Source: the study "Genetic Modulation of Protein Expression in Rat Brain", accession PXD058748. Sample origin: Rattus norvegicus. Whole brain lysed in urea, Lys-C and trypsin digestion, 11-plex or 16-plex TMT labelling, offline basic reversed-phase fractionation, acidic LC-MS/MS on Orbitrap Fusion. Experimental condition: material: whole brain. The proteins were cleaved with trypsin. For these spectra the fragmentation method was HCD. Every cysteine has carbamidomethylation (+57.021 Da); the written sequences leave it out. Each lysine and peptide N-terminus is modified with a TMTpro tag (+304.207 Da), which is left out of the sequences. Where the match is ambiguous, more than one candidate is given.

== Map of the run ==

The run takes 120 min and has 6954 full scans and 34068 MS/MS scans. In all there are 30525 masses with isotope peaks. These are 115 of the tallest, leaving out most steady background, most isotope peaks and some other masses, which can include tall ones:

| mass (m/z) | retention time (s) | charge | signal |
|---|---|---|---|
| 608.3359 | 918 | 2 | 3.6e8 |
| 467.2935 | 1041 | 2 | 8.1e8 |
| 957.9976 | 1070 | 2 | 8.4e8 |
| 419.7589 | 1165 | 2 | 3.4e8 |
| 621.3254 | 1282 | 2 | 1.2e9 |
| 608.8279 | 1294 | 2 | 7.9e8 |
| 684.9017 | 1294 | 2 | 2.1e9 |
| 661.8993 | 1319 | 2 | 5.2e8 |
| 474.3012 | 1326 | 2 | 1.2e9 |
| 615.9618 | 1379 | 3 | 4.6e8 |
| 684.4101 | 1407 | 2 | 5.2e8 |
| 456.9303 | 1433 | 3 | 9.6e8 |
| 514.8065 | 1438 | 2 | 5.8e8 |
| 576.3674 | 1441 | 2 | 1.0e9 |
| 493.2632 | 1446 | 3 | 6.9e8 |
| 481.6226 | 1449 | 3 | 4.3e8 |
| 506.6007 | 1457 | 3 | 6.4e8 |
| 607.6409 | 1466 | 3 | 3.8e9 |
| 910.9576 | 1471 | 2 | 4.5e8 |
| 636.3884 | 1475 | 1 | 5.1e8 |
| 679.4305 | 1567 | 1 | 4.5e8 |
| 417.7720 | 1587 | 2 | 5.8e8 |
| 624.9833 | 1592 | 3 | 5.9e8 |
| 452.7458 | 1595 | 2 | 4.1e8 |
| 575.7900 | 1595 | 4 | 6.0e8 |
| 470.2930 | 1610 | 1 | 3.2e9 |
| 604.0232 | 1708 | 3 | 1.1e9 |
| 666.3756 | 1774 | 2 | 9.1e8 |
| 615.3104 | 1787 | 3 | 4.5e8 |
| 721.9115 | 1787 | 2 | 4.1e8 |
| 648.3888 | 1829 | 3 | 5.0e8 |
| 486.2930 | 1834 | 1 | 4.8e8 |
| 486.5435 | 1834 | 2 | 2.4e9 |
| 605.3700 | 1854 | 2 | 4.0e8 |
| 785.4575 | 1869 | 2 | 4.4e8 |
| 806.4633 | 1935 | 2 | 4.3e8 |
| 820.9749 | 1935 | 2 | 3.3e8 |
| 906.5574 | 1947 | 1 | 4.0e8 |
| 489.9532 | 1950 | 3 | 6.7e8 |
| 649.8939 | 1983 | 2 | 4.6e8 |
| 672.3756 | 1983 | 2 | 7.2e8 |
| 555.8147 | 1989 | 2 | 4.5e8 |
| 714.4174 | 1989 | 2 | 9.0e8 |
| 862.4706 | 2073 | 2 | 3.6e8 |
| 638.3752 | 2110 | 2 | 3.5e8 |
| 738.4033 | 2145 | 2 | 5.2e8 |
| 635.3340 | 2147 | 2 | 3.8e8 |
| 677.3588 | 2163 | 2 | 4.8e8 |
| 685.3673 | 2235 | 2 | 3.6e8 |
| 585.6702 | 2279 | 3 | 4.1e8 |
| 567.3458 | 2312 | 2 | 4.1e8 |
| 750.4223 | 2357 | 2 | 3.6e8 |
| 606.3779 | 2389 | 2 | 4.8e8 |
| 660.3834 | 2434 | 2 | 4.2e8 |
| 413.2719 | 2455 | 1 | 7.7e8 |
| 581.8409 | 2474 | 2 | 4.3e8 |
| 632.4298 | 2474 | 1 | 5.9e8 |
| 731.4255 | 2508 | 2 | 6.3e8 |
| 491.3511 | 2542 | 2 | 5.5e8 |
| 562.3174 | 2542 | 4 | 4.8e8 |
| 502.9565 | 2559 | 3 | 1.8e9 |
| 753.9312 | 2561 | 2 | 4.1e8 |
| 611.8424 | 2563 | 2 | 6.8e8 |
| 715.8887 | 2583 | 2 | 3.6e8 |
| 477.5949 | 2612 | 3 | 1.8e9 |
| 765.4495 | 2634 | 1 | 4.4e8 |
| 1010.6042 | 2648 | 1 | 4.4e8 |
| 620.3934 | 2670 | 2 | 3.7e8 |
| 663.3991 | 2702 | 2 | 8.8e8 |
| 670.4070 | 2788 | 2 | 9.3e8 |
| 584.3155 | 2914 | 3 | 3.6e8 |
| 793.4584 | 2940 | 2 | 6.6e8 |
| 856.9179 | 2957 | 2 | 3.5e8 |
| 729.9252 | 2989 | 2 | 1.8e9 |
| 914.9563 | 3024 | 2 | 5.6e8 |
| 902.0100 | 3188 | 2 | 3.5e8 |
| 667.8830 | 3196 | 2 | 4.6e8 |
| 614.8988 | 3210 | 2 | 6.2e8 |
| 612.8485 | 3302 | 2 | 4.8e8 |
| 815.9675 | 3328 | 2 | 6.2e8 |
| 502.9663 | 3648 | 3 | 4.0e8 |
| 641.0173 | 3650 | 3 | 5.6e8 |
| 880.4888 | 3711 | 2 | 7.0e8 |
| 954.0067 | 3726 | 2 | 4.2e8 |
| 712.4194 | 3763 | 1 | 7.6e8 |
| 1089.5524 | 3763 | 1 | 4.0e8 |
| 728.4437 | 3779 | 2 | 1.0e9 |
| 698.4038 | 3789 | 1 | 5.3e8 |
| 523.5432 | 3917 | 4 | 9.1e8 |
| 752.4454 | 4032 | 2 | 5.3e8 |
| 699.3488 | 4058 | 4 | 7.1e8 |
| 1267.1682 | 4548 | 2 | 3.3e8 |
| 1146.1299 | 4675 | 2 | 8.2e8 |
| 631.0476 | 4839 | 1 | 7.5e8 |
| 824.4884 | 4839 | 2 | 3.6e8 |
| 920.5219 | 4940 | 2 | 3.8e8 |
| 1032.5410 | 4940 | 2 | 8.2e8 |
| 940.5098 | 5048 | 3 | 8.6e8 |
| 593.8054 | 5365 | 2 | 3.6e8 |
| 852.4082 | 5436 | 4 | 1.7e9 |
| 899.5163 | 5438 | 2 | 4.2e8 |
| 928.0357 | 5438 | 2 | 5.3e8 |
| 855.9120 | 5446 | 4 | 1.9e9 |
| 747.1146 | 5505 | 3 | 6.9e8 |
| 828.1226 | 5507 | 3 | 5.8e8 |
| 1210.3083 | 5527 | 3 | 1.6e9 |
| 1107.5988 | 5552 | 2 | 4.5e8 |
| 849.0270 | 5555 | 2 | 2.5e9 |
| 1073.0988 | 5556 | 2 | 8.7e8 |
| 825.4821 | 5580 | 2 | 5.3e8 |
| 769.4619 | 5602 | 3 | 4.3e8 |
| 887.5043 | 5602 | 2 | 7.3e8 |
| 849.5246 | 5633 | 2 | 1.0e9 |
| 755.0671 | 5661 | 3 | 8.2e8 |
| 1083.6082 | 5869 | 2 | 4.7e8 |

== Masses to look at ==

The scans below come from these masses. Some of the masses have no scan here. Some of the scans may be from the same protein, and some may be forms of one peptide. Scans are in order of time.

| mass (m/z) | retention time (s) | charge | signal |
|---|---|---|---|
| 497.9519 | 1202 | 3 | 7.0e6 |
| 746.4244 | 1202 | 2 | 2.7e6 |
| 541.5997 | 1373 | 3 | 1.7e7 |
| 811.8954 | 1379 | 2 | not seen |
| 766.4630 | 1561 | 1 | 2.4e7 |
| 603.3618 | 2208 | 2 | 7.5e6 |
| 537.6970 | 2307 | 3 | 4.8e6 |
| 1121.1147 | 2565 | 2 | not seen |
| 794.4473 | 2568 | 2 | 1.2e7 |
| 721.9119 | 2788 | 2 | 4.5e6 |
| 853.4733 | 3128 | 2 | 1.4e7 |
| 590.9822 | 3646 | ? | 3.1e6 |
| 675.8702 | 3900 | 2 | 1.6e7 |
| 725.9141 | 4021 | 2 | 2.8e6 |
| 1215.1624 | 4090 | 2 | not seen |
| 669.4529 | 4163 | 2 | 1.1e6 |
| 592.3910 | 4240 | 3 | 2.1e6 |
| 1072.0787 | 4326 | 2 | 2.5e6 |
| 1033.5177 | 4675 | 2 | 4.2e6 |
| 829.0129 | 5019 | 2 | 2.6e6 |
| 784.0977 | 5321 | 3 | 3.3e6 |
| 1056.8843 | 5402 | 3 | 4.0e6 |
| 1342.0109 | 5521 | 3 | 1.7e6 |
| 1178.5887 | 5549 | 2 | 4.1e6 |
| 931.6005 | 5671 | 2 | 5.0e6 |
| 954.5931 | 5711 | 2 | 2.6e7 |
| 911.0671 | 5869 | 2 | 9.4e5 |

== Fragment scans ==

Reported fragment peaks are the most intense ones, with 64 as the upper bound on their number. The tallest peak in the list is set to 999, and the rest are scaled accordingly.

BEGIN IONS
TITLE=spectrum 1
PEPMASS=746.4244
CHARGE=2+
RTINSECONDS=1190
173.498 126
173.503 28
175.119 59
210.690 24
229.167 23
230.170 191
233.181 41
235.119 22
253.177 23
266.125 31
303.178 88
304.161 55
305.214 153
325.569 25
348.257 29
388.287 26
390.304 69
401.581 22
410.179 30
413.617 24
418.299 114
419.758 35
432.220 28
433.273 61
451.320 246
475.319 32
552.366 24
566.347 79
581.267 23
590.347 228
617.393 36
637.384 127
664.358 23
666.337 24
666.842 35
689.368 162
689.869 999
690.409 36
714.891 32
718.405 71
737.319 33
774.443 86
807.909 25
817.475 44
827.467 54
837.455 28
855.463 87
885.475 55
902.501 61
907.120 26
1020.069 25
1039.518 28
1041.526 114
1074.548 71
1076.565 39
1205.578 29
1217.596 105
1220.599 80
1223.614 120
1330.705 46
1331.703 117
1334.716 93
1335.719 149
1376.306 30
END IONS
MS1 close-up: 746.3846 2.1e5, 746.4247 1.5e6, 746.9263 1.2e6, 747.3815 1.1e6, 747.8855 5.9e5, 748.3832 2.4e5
First choice: LGDQHADK
Conf.: very high
Protein: Amphiphysin (Amph, O08838)
Annotation:
451.32 → y_1
590.35 → b_3
305.21 → whole tag
637.38 → y_3
418.30 → b_1
1041.53 → b_7
855.46 → b_5
774.44 → y_4
566.35 → y_2
718.41 → b_4
1074.55 → y_7
390.30 → a_1
902.50 → y_5
885.48 → y_5-NH3
827.47 → a_5
690.41 → a_4
475.32 → b_2
837.46 → b_5-H2O

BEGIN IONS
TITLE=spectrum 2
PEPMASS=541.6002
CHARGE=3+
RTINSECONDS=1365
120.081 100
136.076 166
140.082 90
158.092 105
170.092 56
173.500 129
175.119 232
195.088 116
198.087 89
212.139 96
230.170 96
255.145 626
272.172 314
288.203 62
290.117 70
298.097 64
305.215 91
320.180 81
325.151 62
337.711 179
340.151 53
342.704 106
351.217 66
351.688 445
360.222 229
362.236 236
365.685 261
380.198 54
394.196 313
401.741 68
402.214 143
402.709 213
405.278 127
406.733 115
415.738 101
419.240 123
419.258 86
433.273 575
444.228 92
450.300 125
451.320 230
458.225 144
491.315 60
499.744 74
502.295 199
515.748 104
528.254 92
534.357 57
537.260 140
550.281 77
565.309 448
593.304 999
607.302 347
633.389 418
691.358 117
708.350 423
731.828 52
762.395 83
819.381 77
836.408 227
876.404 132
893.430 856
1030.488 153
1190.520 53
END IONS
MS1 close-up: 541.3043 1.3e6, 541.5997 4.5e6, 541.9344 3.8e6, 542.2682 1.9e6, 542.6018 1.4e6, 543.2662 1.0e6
First choice: GACHGQTGMFPR
Conf.: very high
Protein: Growth factor receptor-bound protein 2 (Grb2, P62994)
Annotation:
593.30 → b_3
893.43 → y_8
255.15 → y_2-NH3
433.27 → b_2
565.31 → a_3
708.35 → y_6
607.30 → y_5
272.17 → y_2
394.20 → b_5++
365.69 → b_4++
362.24 → b_1
175.12 → y_1
836.41 → y_7
1030.49 → y_9
458.23 → b_6++
402.21 → y_3-NH3
537.26 → b_8++
876.40 → y_8-NH3
405.28 → a_2
419.24 → y_3
195.09 → HG internal
158.09 → y_1-NH3
515.75 → y_9++
120.08 → imm. F
528.25 → b_8-H2O++
305.22 → whole tag
550.28 → y_4
819.38 → y_7-NH3
499.74 → b_7-H2O++
290.12 → TGM internal
298.10 → CH internal
1190.52 → y_10

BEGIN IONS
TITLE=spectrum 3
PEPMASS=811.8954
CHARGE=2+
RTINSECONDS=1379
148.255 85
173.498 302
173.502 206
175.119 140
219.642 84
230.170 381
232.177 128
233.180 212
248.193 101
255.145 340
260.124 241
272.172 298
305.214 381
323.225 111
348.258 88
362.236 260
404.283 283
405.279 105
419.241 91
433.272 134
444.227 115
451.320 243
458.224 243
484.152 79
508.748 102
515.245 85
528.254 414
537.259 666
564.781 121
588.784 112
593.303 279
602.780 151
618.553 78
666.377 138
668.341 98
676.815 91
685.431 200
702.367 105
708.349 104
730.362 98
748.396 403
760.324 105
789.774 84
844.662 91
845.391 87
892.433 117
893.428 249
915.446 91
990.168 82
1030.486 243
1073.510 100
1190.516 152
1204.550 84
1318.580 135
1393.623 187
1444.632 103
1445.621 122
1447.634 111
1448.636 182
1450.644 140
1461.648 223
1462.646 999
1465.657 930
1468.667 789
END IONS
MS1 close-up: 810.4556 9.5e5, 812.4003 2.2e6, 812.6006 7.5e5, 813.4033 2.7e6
The same neutral mass as scan 2, at another charge and at about the same time. Shared peaks include scan 2's b_8++, y_1, y_2, y_3, y_6, y_8, y_9 and y_10.
First choice: GACHGQTGMFPR
Conf.: very high
Protein: Growth factor receptor-bound protein 2 (Grb2, P62994)
Annotation:
537.26 → b_8++
528.25 → b_8-H2O++
305.21 → whole tag
255.15 → y_2-NH3
272.17 → y_2
593.30 → b_3
362.24 → b_1
893.43 → y_8
1030.49 → y_9
458.22 → b_6++
1190.52 → y_10
602.78 → b_9++
175.12 → y_1
433.27 → b_2
702.37 → a_4
405.28 → a_2
708.35 → y_6
508.75 → b_7++
1073.51 → b_8
730.36 → b_4
915.45 → b_6
419.24 → y_3
1204.55 → b_9

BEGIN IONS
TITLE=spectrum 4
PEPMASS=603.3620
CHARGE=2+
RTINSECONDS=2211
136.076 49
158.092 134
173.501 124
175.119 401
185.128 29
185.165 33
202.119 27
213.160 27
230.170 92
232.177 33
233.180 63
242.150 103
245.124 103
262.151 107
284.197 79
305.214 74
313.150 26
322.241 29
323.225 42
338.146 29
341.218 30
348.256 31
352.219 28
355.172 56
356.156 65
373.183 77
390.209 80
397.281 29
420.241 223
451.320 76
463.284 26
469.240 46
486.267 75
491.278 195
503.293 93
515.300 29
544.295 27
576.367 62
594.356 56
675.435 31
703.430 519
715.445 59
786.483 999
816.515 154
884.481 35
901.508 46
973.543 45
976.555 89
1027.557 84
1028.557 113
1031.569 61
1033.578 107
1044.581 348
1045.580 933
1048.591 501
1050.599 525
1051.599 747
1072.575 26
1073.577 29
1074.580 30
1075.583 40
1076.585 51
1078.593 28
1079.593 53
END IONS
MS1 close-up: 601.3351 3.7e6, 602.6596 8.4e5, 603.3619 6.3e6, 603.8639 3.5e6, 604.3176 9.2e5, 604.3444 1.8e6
First choice: DALVLQSR
Conf.: very high
Protein: Probable cytosolic iron-sulfur protein assembly protein CIAO1 (Ciao1, Q5M7T1)
Annotation:
786.48 → y_7
703.43 → b_4
175.12 → y_1
420.24 → b_1
491.28 → b_2
816.52 → b_5
158.09 → y_1-NH3
262.15 → y_2
245.12 → y_2-NH3
503.29 → y_4
390.21 → y_3
284.20 → ALV internal
373.18 → y_3-NH3
486.27 → y_4-NH3
305.21 → whole tag
576.37 → a_3
715.45 → y_6
594.36 → parent-H2O++
675.44 → a_4
341.22 → VLQ internal
397.28 → ALVL internal
463.28 → a_2

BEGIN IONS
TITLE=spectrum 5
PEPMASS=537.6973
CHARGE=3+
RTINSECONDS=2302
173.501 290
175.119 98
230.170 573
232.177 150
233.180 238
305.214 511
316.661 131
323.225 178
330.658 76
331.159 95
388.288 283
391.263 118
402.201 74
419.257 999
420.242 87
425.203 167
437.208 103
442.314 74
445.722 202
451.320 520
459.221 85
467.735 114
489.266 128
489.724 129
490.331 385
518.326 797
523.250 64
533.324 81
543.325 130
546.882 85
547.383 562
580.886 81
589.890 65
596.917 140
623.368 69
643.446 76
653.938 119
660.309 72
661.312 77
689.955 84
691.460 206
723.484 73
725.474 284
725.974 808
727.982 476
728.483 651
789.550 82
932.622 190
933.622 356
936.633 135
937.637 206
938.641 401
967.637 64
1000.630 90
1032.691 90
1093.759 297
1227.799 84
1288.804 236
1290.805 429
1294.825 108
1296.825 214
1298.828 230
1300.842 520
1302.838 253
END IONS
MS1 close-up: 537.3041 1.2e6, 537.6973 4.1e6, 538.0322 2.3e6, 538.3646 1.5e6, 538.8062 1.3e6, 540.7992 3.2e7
First choice: AAAPLKK
Conf.: high
Protein: Nucleolar and coiled-body phosphoprotein 1 (Nolc1, P41777)
Annotation:
518.33 → b_3
547.38 → y_4++
451.32 → y_1
305.21 → whole tag
490.33 → a_3
1093.76 → y_4
580.89 → b_6++
442.31 → y_2++

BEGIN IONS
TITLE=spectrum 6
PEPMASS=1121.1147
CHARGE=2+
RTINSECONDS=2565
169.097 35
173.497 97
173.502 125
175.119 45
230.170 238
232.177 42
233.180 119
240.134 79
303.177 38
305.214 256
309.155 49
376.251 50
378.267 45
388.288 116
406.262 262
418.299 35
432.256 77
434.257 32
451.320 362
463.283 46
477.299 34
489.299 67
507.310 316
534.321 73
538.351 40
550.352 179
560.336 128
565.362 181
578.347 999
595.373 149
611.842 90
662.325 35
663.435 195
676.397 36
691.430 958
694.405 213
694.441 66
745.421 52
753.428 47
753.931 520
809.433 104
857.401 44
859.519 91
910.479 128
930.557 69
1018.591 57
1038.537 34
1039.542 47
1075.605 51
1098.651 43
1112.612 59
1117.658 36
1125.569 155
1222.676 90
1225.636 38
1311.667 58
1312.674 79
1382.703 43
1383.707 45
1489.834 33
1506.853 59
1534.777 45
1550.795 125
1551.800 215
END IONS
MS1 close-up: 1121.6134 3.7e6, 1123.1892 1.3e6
First choice: TTALPAASVSQTDENK
Conf.: very high
Protein: WASH complex subunit 2 (Washc2, Q80X08)
Annotation:
578.35 → b_3
691.43 → b_4
451.32 → y_1
507.31 → b_2
406.26 → b_1
305.21 → whole tag
1551.80 → y_12 isotope
694.41 → y_3
663.44 → a_4
565.36 → y_2
550.35 → a_3
1125.57 → y_7
910.48 → y_5
560.34 → b_3-H2O
1550.80 → y_12
809.43 → y_4
859.52 → b_6
1312.67 → y_9 isotope
240.13 → PAA internal
930.56 → b_7
489.30 → b_2-H2O
1311.67 → y_9
378.27 → a_1
1383.71 → y_10 isotope
1382.70 → y_10
1098.65 → b_9-H2O
676.40 → y_3-H2O
169.10 → PA internal
1038.54 → y_6

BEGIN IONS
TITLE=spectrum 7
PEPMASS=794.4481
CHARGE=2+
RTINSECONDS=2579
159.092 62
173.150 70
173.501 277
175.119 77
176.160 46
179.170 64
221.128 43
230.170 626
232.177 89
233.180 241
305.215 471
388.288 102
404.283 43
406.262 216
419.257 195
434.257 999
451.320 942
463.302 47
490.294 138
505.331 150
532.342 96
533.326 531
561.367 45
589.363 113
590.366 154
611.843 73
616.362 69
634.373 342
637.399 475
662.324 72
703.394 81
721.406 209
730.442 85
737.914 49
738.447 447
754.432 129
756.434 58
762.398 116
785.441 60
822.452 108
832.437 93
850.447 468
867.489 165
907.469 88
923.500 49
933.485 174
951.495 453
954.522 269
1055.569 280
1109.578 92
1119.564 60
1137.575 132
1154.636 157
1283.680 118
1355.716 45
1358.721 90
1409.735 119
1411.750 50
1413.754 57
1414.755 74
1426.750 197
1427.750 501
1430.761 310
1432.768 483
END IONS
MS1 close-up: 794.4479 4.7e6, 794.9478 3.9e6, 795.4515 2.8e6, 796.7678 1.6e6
First choice: EVTSETWK
Conf.: very high
Protein: Neural cell adhesion molecule 2 (Ncam2, A0ABK0LEM6)
Annotation:
434.26 → b_1
451.32 → y_1
533.33 → b_2
637.40 → y_2
305.22 → whole tag
850.45 → b_5
951.50 → b_6
738.45 → y_3
634.37 → b_3
1055.57 → y_6
954.52 → y_5
406.26 → a_1
721.41 → b_4
933.49 → b_6-H2O
867.49 → y_4
1154.64 → y_7
505.33 → a_2
1137.58 → b_7
822.45 → a_5
832.44 → b_5-H2O
1109.58 → a_7
703.39 → b_4-H2O
616.36 → b_3-H2O
159.09 → imm. W
785.44 → parent-H2O++
1119.56 → b_7-H2O
923.50 → a_6

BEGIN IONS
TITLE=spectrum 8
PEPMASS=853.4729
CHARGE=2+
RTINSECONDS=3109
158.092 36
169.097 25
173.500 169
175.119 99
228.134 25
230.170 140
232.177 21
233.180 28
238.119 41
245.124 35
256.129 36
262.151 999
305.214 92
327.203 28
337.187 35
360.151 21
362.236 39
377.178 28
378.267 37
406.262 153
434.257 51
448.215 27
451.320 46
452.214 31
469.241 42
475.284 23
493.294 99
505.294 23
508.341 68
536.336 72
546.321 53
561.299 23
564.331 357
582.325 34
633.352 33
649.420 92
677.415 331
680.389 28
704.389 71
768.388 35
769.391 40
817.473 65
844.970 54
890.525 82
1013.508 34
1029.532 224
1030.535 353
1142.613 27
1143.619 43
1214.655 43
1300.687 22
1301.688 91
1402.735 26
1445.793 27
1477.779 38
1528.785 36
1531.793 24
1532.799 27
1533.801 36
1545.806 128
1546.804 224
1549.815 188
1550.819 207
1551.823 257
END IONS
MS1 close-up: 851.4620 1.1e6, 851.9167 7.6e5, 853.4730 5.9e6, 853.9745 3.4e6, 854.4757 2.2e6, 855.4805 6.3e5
First choice: TSAIPASVNLADSR
Conf.: very high
Protein: Serine/arginine repetitive matrix 2 (Srrm2, A0A8I6A2Y2)
Annotation:
262.15 → y_2
564.33 → b_3
677.42 → b_4
1029.53 → y_10
406.26 → b_1
493.29 → b_2
175.12 → y_1
649.42 → a_4
305.21 → whole tag
536.34 → a_3
546.32 → b_3-H2O
469.24 → PASVN internal
238.12 → PAS-H2O internal
378.27 → a_1
256.13 → PAS internal
158.09 → y_1-NH3
245.12 → y_2-NH3
582.33 → PASVNL internal
327.20 → VNL internal
377.18 → y_3
448.22 → y_4
1142.61 → y_11
169.10 → PA internal
228.13 → NL internal
561.30 → y_5
475.28 → b_2-H2O
1300.69 → y_13
360.15 → y_3-NH3

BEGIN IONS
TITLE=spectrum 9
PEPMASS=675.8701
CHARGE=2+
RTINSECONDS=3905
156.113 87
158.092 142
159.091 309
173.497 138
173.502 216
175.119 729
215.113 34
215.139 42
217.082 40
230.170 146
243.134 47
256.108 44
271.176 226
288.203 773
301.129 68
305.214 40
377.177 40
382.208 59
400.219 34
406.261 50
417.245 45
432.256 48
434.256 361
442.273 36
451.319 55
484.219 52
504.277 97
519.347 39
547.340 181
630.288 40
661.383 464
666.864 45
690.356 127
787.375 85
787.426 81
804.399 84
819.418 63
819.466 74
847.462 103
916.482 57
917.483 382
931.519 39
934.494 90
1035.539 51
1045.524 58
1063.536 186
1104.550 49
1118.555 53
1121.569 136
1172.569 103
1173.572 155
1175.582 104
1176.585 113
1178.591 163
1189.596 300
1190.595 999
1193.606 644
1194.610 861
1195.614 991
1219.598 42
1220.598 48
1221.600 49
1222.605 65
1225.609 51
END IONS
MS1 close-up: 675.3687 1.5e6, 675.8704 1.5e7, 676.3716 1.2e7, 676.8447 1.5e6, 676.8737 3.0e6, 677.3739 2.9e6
First choice: ELNWSELR
Conf.: very high
Protein: Glycerol-3-phosphate dehydrogenase, mitochondrial (Gpd2, P35571)
Annotation:
288.20 → y_2
175.12 → y_1
661.38 → b_3
917.48 → y_7
434.26 → b_1
159.09 → imm. W
271.18 → y_2-NH3
1063.54 → b_6
547.34 → b_2
158.09 → y_1-NH3
690.36 → y_5
847.46 → b_4
504.28 → y_4
934.49 → b_5
787.38 → y_6-NH3
804.40 → y_6
819.47 → a_4
301.13 → NW internal
1045.52 → b_6-H2O
916.48 → b_5-H2O
1035.54 → a_6
406.26 → a_1
243.13 → EL internal
417.25 → y_3
666.86 → parent-H2O++
215.14 → EL-CO internal
305.21 → whole tag
217.08 → SE internal
519.35 → a_2
400.22 → y_3-NH3

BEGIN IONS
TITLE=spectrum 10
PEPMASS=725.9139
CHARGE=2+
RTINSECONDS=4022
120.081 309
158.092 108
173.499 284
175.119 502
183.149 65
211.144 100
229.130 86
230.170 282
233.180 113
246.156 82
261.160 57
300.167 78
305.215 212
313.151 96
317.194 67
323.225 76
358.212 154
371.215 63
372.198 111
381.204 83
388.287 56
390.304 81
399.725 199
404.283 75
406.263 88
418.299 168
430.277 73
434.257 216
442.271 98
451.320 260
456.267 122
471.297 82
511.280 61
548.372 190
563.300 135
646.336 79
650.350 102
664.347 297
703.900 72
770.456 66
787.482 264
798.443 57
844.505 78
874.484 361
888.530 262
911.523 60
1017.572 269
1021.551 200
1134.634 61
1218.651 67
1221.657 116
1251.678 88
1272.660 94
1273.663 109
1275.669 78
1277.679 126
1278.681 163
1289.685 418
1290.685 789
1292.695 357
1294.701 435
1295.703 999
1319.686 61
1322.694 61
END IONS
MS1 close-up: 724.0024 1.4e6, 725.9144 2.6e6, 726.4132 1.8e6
First choice: EETPLFLAAR
Conf.: very high
Protein: Neurogenic locus notch homolog protein 1 (Notch1, Q07008) (or a close relative)
Annotation:
175.12 → y_1
874.48 → b_5
120.08 → imm. F
664.35 → b_3
1017.57 → y_9
787.48 → y_7
888.53 → y_8
434.26 → b_1
305.22 → whole tag
1021.55 → b_6
358.21 → PLF internal
563.30 → b_2
158.09 → y_1-NH3
406.26 → a_1
229.13 → y_2-NH3
471.30 → PLFL internal
246.16 → y_2
646.34 → b_3-H2O
300.17 → y_3-NH3
430.28 → y_4
317.19 → y_3
770.46 → y_7-NH3
1134.63 → b_7

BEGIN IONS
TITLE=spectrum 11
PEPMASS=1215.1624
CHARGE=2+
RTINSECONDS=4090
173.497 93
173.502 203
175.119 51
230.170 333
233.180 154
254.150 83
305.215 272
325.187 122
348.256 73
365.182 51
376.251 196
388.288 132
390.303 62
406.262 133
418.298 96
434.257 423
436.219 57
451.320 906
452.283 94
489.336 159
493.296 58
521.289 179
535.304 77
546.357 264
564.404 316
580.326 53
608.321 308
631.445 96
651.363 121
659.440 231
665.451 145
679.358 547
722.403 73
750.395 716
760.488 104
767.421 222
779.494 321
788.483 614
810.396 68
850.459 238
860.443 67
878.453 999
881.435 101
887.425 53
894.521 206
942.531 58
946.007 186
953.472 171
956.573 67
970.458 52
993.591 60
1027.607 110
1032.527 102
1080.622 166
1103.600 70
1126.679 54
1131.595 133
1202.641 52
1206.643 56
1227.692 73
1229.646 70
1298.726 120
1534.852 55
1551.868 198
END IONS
First choice: ESSAAQPGVAFSVDNTIK
Conf.: very high
Protein: Leucine-rich repeat protein SHOC-2 (Shoc2, Q6AYI5)
Annotation:
878.45 → b_6
451.32 → y_1
750.40 → b_5
679.36 → b_4
434.26 → b_1
779.49 → y_4
564.40 → y_2
608.32 → b_3
305.22 → whole tag
850.46 → a_6
894.52 → y_5
1551.87 → y_12
946.01 → y_16-H2O++
521.29 → b_2
1080.62 → y_7
665.45 → y_3
1131.60 → b_9
406.26 → a_1
325.19 → PGVA internal
651.36 → a_4
1298.73 → y_9
1032.53 → b_8
254.15 → PGV internal
722.40 → a_5
1227.69 → y_8
1103.60 → a_9
860.44 → b_6-H2O
993.59 → y_6
493.30 → a_2
1206.64 → parent-NH3++
1534.85 → y_12-NH3
580.33 → a_3
1202.64 → b_10

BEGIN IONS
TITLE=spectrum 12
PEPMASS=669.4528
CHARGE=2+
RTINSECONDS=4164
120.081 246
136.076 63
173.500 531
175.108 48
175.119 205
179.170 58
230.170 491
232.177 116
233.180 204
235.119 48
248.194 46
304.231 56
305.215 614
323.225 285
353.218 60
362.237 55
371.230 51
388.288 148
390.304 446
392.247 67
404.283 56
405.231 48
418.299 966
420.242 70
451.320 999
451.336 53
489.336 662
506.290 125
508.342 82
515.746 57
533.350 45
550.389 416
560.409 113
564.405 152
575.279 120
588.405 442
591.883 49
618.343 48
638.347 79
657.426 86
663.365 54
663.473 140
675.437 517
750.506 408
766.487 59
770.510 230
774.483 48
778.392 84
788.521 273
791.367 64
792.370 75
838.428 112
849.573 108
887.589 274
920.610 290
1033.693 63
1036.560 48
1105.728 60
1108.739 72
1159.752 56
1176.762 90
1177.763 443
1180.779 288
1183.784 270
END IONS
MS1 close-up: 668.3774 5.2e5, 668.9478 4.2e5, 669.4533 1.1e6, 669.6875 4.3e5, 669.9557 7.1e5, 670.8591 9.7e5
First choice: IAVSLVK
Conf.: moderate
Could also be: IAVSIVK - very low; LAVSLVK - very low
Protein: RUN and FYVE domain containing 2 (Rufy2, A0A8I5ZTG8) (or a close relative)
Annotation, taking the likeliest candidate:
451.32 → y_1
418.30 → b_1
489.34 → b_2
305.22 → whole tag
675.44 → b_4
390.30 → a_1
588.41 → b_3
550.39 → y_2
750.51 → y_4
920.61 → y_6
887.59 → b_6
788.52 → b_5
770.51 → b_5-H2O
663.47 → y_3
560.41 → a_3
849.57 → y_5
657.43 → b_4-H2O
371.23 → AVSL internal

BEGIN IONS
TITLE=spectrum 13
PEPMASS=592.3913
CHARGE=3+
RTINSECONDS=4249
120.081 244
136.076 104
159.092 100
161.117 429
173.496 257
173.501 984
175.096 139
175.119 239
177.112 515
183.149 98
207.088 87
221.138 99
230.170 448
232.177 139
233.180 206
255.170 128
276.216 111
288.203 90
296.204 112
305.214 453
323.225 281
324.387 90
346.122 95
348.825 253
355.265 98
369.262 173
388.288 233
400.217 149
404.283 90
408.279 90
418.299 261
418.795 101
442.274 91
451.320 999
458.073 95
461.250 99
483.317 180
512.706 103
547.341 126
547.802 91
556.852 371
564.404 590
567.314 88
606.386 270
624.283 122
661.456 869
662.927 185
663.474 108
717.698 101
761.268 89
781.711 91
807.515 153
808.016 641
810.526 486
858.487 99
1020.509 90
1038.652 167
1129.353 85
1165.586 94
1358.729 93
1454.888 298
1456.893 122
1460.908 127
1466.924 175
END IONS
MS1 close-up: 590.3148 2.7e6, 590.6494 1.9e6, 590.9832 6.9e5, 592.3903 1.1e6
First choice: KVEFVLK
Conf.: very high
Protein: Attractin (Atrn, Q99J86)
Annotation:
451.32 → y_1
564.40 → y_2
305.21 → whole tag
556.85 → b_4++
606.39 → b_5++
120.08 → imm. F
662.93 → b_6++
483.32 → b_3++
369.26 → b_1++
1038.65 → y_6
663.47 → y_3
418.80 → b_2++

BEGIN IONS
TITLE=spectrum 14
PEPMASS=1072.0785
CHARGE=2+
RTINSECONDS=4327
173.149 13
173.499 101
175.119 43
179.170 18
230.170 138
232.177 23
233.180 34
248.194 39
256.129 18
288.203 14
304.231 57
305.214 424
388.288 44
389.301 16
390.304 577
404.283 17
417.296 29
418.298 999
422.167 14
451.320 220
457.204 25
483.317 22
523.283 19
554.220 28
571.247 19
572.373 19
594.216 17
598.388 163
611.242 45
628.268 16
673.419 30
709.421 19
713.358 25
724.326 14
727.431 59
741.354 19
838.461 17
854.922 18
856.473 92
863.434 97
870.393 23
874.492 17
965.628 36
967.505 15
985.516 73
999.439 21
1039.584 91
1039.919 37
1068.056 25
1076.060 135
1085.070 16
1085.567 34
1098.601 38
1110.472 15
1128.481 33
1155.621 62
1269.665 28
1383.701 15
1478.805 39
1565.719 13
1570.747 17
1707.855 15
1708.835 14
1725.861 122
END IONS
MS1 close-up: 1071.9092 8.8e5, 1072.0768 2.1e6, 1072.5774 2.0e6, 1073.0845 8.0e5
First choice: IPGTSNNGLEEEFK
Conf.: very high
Protein: protein-tyrosine-phosphatase (rCG_26166, A6HQ92)
Annotation:
418.30 → b_1
390.30 → a_1
305.21 → whole tag
451.32 → y_1
598.39 → y_2
1725.86 → y_13
863.43 → y_13++
856.47 → y_4
985.52 → y_5
1155.62 → y_7
727.43 → y_3
1098.60 → y_6
673.42 → b_4
1269.67 → y_8
457.20 → PGTSN internal
572.37 → b_3
709.42 → y_3-H2O
571.25 → PGTSNN internal
854.92 → y_13-NH3++
256.13 → PGT internal
838.46 → y_4-H2O
874.49 → b_6
1707.86 → y_13-H2O
967.51 → y_5-H2O
1383.70 → y_9
1708.84 → y_13-NH3

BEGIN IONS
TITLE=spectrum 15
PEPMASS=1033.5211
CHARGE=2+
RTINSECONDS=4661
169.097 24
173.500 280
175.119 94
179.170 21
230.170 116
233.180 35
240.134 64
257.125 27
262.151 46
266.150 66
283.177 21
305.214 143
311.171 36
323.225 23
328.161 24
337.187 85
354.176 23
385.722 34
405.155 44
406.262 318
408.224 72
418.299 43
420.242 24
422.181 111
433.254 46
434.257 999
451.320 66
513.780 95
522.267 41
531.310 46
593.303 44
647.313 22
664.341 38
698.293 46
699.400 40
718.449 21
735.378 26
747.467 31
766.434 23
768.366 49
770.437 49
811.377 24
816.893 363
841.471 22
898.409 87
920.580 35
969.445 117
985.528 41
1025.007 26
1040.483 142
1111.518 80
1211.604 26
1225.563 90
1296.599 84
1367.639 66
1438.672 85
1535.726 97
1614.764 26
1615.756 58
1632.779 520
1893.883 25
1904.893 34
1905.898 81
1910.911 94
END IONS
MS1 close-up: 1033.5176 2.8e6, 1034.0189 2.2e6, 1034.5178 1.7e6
First choice: EPPAAANAAASLFECSR
Conf.: very high
Protein: Spectrin, beta, non-erythrocytic 4 (Sptbn4, A0A0G2K677)
Annotation:
434.26 → b_1
1632.78 → y_16
816.89 → y_16++
406.26 → a_1
305.21 → whole tag
1040.48 → y_9
969.45 → y_8
422.18 → y_3
1535.73 → y_15
175.12 → y_1
1225.56 → y_11
898.41 → y_7
337.19 → PPAA internal
1438.67 → y_14
1296.60 → y_12
1111.52 → y_10
408.22 → PPAAA internal
266.15 → PPA internal
1367.64 → y_13
240.13 → PAA internal
1615.76 → y_16-NH3
768.37 → y_15++
770.44 → b_5
531.31 → b_2
262.15 → y_2
698.29 → y_5
405.16 → y_3-NH3
522.27 → PPAAAN internal
699.40 → b_4
311.17 → PAAA internal
257.13 → AAN internal
1025.01 → parent-NH3++
1614.76 → y_16-H2O
328.16 → AAAN internal
811.38 → y_6
169.10 → PA internal
841.47 → b_6

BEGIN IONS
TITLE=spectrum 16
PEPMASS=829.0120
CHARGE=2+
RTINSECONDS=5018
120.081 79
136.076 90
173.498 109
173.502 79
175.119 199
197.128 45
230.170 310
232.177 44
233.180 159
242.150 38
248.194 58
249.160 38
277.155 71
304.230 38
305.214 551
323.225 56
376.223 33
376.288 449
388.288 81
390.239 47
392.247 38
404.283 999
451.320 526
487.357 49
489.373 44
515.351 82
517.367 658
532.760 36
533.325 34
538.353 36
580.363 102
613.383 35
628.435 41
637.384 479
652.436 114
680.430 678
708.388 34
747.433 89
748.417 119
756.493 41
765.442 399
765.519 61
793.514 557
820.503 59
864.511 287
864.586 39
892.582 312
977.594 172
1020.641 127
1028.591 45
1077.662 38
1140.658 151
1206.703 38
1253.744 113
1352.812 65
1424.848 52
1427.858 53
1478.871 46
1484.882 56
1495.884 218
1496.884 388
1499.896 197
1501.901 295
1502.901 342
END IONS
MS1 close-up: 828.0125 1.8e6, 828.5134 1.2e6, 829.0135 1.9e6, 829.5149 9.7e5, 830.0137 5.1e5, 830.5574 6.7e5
First choice: VLYLVQGEK
Conf.: very high
Protein: Dynactin subunit 4 (Dctn4, Q9QUR2)
Annotation:
404.28 → b_1
680.43 → b_3
517.37 → b_2
793.51 → b_4
305.21 → whole tag
451.32 → y_1
637.38 → y_3
376.29 → a_1
765.44 → y_4
892.58 → b_5
864.51 → y_5
977.59 → y_6
1140.66 → y_7
1020.64 → b_6
748.42 → y_4-NH3
652.44 → a_3
1253.74 → y_8
580.36 → y_2
136.08 → imm. Y
747.43 → y_4-H2O
277.16 → LY internal
765.52 → a_4
820.50 → parent-NH3++
390.24 → LYL internal
489.37 → a_2
864.59 → a_5
249.16 → LY-CO internal
1206.70 → b_8
1077.66 → b_7
376.22 → YLV internal

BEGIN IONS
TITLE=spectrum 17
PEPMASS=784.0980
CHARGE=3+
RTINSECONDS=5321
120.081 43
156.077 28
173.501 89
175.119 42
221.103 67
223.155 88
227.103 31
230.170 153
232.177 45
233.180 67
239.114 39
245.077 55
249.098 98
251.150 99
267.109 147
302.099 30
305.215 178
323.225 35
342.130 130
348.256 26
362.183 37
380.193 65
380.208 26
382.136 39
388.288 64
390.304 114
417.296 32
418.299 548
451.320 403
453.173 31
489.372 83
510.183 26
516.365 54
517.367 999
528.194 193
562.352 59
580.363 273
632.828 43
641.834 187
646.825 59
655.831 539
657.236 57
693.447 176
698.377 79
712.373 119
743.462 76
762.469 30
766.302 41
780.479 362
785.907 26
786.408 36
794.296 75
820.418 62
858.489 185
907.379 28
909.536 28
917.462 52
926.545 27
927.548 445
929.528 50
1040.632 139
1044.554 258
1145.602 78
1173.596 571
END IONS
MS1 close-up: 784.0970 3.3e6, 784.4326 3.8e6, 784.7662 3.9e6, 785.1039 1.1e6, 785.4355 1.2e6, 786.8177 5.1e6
First choice: LVPEDADEHLFSLEK
Conf.: very high
Protein: Putative glutathione-specific gamma-glutamylcyclotransferase 2 (Chac2, Q641Z5)
Annotation:
517.37 → b_2
1173.60 → b_8
418.30 → b_1
655.83 → b_9++
927.55 → y_5
451.32 → y_1
780.48 → y_4
580.36 → y_2
1044.55 → b_7
528.19 → PEDAD internal
858.49 → b_5
305.22 → whole tag
693.45 → y_3
267.11 → EH internal
1040.63 → y_6
342.13 → PED internal
712.37 → b_10++
390.30 → a_1
251.15 → HL internal
249.10 → EH-H2O internal
223.16 → HL-CO internal
489.37 → a_2
1145.60 → a_8
743.46 → b_4
380.19 → EHL internal
820.42 → b_12-H2O++
646.83 → b_9-H2O++
562.35 → y_2-H2O
657.24 → PEDADE internal
245.08 → ED internal
917.46 → y_13++
929.53 → b_6
120.08 → imm. F
382.14 → DEH internal
239.11 → EH-CO internal
362.18 → EHL-H2O internal
786.41 → b_11++ isotope
227.10 → PE internal
453.17 → ADEH internal
762.47 → y_4-H2O
302.10 → DAD internal
909.54 → y_5-H2O
785.91 → b_11++

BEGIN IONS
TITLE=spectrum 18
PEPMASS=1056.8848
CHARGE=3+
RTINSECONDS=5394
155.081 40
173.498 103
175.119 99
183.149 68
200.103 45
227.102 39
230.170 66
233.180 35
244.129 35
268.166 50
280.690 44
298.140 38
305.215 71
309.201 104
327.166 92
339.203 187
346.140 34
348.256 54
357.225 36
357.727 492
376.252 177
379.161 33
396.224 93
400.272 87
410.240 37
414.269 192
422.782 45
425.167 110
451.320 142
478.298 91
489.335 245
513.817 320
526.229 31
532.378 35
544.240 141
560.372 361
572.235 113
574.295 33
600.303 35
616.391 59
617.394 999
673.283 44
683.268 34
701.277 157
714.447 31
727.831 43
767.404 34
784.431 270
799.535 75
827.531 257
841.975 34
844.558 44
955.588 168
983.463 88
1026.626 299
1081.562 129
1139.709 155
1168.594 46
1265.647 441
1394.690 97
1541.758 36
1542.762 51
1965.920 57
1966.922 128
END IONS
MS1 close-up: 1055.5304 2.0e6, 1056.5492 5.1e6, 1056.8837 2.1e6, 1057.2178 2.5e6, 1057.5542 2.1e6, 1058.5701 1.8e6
First choice: ALAGPLQAIPEM[+15.9949]DFEPSPAEPLGNVER
Conf.: high
Protein: Rho guanine nucleotide exchange factor 33 (Arhgef33, A0ABK0L5X8)
Annotation:
617.39 → b_4
1265.65 → y_12
560.37 → b_3
1026.63 → b_8
784.43 → y_7
827.53 → b_6
489.34 → b_2
339.20 → PLQ internal
376.25 → b_1
955.59 → b_7
1139.71 → b_9
1081.56 → y_10
1966.92 → y_18-CH4SO isotope
175.12 → y_1
1394.69 → y_13
396.22 → GPLQ internal
799.54 → a_6
305.22 → whole tag
1965.92 → y_18-CH4SO
348.26 → a_1
1542.76 → y_14 isotope
268.17 → GPL internal
1168.59 → y_11
200.10 → QA internal
155.08 → GP internal
227.10 → PE internal
298.14 → PAE internal
410.24 → PLQA internal
1541.76 → y_14
532.38 → a_3
767.40 → y_7-NH3
574.30 → y_5
714.45 → b_5

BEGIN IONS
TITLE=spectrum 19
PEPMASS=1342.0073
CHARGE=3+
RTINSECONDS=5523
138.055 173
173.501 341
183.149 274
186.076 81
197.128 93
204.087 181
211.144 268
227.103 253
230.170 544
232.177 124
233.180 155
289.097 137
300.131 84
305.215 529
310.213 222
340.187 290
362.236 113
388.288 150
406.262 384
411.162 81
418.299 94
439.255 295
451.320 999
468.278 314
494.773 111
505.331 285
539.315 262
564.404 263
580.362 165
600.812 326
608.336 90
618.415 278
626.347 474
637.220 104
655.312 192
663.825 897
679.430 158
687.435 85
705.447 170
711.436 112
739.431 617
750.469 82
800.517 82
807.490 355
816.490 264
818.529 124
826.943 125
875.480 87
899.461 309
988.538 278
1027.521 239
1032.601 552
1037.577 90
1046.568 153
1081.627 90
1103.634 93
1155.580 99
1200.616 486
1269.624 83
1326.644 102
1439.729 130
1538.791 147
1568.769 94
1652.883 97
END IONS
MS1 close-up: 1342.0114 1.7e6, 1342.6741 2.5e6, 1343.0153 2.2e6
First choice: TVLSLFDEDEDKVEDDSNTCAPQGGLEK
Conf.: high
Protein: WASH complex subunit 2 (Washc2, Q80X08)
Annotation:
451.32 → y_1
1032.60 → y_7
305.22 → whole tag
406.26 → b_1
807.49 → y_5
468.28 → y_6++
505.33 → b_2
618.42 → b_3
705.45 → b_4
580.36 → y_2
818.53 → b_5
1568.77 → b_11
1103.63 → y_8
687.44 → b_4-H2O
800.52 → b_5-H2O
750.47 → y_4

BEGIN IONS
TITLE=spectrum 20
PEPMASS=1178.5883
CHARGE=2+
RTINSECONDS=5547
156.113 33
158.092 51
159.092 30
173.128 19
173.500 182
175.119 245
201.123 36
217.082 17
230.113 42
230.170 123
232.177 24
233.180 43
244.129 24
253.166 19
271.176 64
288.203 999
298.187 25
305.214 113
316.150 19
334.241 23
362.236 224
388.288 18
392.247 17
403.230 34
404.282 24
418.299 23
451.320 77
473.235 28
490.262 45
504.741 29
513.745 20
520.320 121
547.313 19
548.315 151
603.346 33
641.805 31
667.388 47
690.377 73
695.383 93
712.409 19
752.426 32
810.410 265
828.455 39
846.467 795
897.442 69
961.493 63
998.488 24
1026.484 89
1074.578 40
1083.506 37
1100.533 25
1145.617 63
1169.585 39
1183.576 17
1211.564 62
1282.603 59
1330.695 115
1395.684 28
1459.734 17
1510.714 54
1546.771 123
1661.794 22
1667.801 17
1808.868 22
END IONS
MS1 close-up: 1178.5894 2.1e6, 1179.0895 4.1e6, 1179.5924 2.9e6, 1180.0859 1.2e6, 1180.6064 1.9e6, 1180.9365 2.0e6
First choice: GWFDSEGQALDGVSISDLR
Conf.: very high
Protein: Replication protein A subunit (Rpa1, A0A0G2KAT3)
Annotation:
288.20 → y_2
846.47 → y_8
810.41 → b_4
175.12 → y_1
362.24 → b_1
548.32 → b_2
1546.77 → y_15
520.32 → a_2
1330.70 → y_13
305.21 → whole tag
695.38 → b_3
1026.48 → b_6
690.38 → y_6
897.44 → b_5
271.18 → y_2-NH3
961.49 → y_9
1145.62 → y_11
1211.56 → b_8
1282.60 → b_9
1510.71 → b_11
158.09 → y_1-NH3
667.39 → a_3
490.26 → y_4
1074.58 → y_10
828.46 → y_8-H2O
1169.59 → parent-H2O++
1083.51 → b_7
201.12 → SI internal
403.23 → y_3
603.35 → y_5
159.09 → imm. W
1395.68 → b_10
473.24 → y_4-NH3
998.49 → a_6
244.13 → GVS internal
334.24 → a_1
1808.87 → y_17
1661.79 → y_16
173.13 → SI-CO internal
316.15 → ISD internal
1183.58 → a_8
217.08 → SE internal
1459.73 → y_14

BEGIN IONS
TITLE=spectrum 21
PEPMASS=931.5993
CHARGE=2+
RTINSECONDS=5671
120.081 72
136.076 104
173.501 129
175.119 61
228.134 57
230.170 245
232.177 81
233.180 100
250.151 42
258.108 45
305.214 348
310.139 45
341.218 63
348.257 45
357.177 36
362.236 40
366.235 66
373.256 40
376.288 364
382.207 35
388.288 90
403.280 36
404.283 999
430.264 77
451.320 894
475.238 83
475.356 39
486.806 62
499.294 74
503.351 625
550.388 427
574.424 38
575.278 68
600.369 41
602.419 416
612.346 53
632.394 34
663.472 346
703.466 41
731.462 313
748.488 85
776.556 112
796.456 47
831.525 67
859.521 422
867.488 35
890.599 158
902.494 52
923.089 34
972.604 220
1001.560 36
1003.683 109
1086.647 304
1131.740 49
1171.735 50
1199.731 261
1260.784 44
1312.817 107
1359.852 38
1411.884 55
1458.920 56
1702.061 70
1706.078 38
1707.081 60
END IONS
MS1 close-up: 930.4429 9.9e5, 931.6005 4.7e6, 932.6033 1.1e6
First choice: VVVEQLNLLVK
Conf.: very high
Protein: Mannose-6-phosphate isomerase (Mpi, Q68FX1)
Annotation:
404.28 → b_1
451.32 → y_1
503.35 → b_2
550.39 → y_2
859.52 → b_5
602.42 → b_3
376.29 → a_1
305.21 → whole tag
663.47 → y_3
731.46 → b_4
1086.65 → b_7
1199.73 → b_8
972.60 → b_6
890.60 → y_5
776.56 → y_4
1003.68 → y_6
1312.82 → b_9
831.53 → a_5
341.22 → LNL internal
228.13 → LN internal
1458.92 → y_10
1411.88 → b_10
1171.74 → a_8
1131.74 → y_7
258.11 → EQ internal
1260.78 → y_8
703.47 → a_4
475.36 → a_2
1359.85 → y_9
574.42 → a_3
357.18 → VEQ internal
923.09 → parent-NH3++

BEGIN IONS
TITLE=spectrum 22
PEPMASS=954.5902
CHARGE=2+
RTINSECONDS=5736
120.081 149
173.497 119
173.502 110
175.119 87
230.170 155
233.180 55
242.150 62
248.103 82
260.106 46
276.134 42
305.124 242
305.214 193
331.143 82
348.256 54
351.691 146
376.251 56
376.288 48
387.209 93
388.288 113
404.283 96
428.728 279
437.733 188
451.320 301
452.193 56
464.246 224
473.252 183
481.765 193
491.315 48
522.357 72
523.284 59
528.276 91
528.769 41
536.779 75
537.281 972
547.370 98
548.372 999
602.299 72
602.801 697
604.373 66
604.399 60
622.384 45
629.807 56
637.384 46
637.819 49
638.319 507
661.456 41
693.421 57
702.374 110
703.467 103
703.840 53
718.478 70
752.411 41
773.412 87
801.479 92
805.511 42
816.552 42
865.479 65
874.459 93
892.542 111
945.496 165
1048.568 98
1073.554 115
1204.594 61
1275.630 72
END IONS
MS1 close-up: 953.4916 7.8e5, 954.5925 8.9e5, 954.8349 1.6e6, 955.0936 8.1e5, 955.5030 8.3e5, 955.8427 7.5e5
First choice: VSLVLSALQAGNK
Conf.: high
Protein: Talin 2 (Tln2, D3ZA84)
Annotation:
451.32 → y_1
305.21 → whole tag
703.47 → b_4
404.28 → b_1
604.37 → y_3-H2O
604.40 → b_3
693.42 → y_4
376.29 → a_1
491.32 → b_2
622.38 → y_3
816.55 → b_5

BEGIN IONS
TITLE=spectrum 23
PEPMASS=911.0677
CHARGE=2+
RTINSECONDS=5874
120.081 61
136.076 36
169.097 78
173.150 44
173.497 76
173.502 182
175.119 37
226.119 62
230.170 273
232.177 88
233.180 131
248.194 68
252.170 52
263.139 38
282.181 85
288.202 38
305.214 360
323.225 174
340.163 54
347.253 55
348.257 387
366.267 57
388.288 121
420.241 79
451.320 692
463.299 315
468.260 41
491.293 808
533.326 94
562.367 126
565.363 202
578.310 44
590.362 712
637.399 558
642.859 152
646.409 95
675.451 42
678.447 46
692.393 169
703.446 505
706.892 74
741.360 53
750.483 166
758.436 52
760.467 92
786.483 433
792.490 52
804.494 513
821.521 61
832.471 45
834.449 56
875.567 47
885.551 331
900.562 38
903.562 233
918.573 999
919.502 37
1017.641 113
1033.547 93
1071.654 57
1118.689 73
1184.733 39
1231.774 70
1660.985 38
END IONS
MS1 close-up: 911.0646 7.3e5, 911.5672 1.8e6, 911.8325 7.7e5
First choice: WVITVPAIWK
Conf.: high
Could also be: WVLTVPAIWK - very low
Protein: Heat shock 70 kDa protein 12A (Hspa12a, A0A8I6A691)
Annotation, taking the likeliest candidate:
918.57 → y_5
491.29 → b_1
590.36 → b_2
451.32 → y_1
637.40 → y_2
804.49 → b_4
703.45 → b_3
786.48 → b_4-H2O
305.21 → whole tag
885.55 → b_5-H2O
463.30 → a_1
903.56 → b_5
750.48 → y_3
562.37 → a_2
1017.64 → y_6
282.18 → PAI internal
169.10 → PA internal
1118.69 → y_7
1231.77 → y_8
821.52 → y_4
1071.65 → b_7
875.57 → a_5
675.45 → a_3
468.26 → PAIW internal
1184.73 → b_8

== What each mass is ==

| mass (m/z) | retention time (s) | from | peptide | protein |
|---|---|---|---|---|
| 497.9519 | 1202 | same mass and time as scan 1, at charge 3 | LGDQHADK | Amph |
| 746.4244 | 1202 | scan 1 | LGDQHADK | Amph |
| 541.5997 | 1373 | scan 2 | GACHGQTGMFPR | Grb2 |
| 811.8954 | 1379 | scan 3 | GACHGQTGMFPR | Grb2 |
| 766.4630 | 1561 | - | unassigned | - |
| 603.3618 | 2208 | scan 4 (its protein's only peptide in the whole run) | DALVLQSR | Ciao1 (rests on one peptide) |
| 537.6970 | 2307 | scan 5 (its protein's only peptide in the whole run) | AAAPLKK | Nolc1 (rests on one peptide) |
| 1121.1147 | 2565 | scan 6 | TTALPAASVSQTDENK | Washc2 |
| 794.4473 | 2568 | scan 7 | EVTSETWK | Ncam2 |
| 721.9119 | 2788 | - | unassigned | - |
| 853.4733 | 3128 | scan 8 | TSAIPASVNLADSR | Srrm2 |
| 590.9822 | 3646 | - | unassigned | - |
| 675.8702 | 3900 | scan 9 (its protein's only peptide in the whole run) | ELNWSELR | Gpd2 (rests on one peptide) |
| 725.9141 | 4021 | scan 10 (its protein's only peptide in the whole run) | EETPLFLAAR | Notch1 (or a close relative) (rests on one peptide) |
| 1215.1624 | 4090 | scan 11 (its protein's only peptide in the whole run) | ESSAAQPGVAFSVDNTIK | Shoc2 (rests on one peptide) |
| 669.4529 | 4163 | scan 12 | IAVSLVK (I or L uncertain) | Rufy2 (or a close relative) |
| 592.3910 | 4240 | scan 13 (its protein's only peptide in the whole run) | KVEFVLK | Atrn (rests on one peptide) |
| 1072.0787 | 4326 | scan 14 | IPGTSNNGLEEEFK | protein-tyrosine-phosphatase (A6HQ92) |
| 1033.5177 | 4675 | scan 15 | EPPAAANAAASLFECSR | Sptbn4 |
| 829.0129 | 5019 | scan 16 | VLYLVQGEK | Dctn4 |
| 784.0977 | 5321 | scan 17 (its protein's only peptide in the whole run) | LVPEDADEHLFSLEK | Chac2 (rests on one peptide) |
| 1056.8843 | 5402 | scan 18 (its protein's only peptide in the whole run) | ALAGPLQAIPEM[+15.9949]DFEPSPAEPLGNVER | Arhgef33 (rests on one peptide) |
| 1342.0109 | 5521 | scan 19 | TVLSLFDEDEDKVEDDSNTCAPQGGLEK | Washc2 |
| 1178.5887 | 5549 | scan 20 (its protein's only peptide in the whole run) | GWFDSEGQALDGVSISDLR | Rpa1 (rests on one peptide) |
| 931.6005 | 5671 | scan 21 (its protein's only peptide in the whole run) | VVVEQLNLLVK | Mpi (rests on one peptide) |
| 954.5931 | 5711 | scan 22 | VSLVLSALQAGNK | Tln2 |
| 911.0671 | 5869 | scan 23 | WVITVPAIWK | Hspa12a |

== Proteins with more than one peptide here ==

- Scans 6 and 19: 2 peptides of WASH complex subunit 2 (Washc2, Q80X08). These scans cover residues 487-502 and 792-819 of its 1328 residues.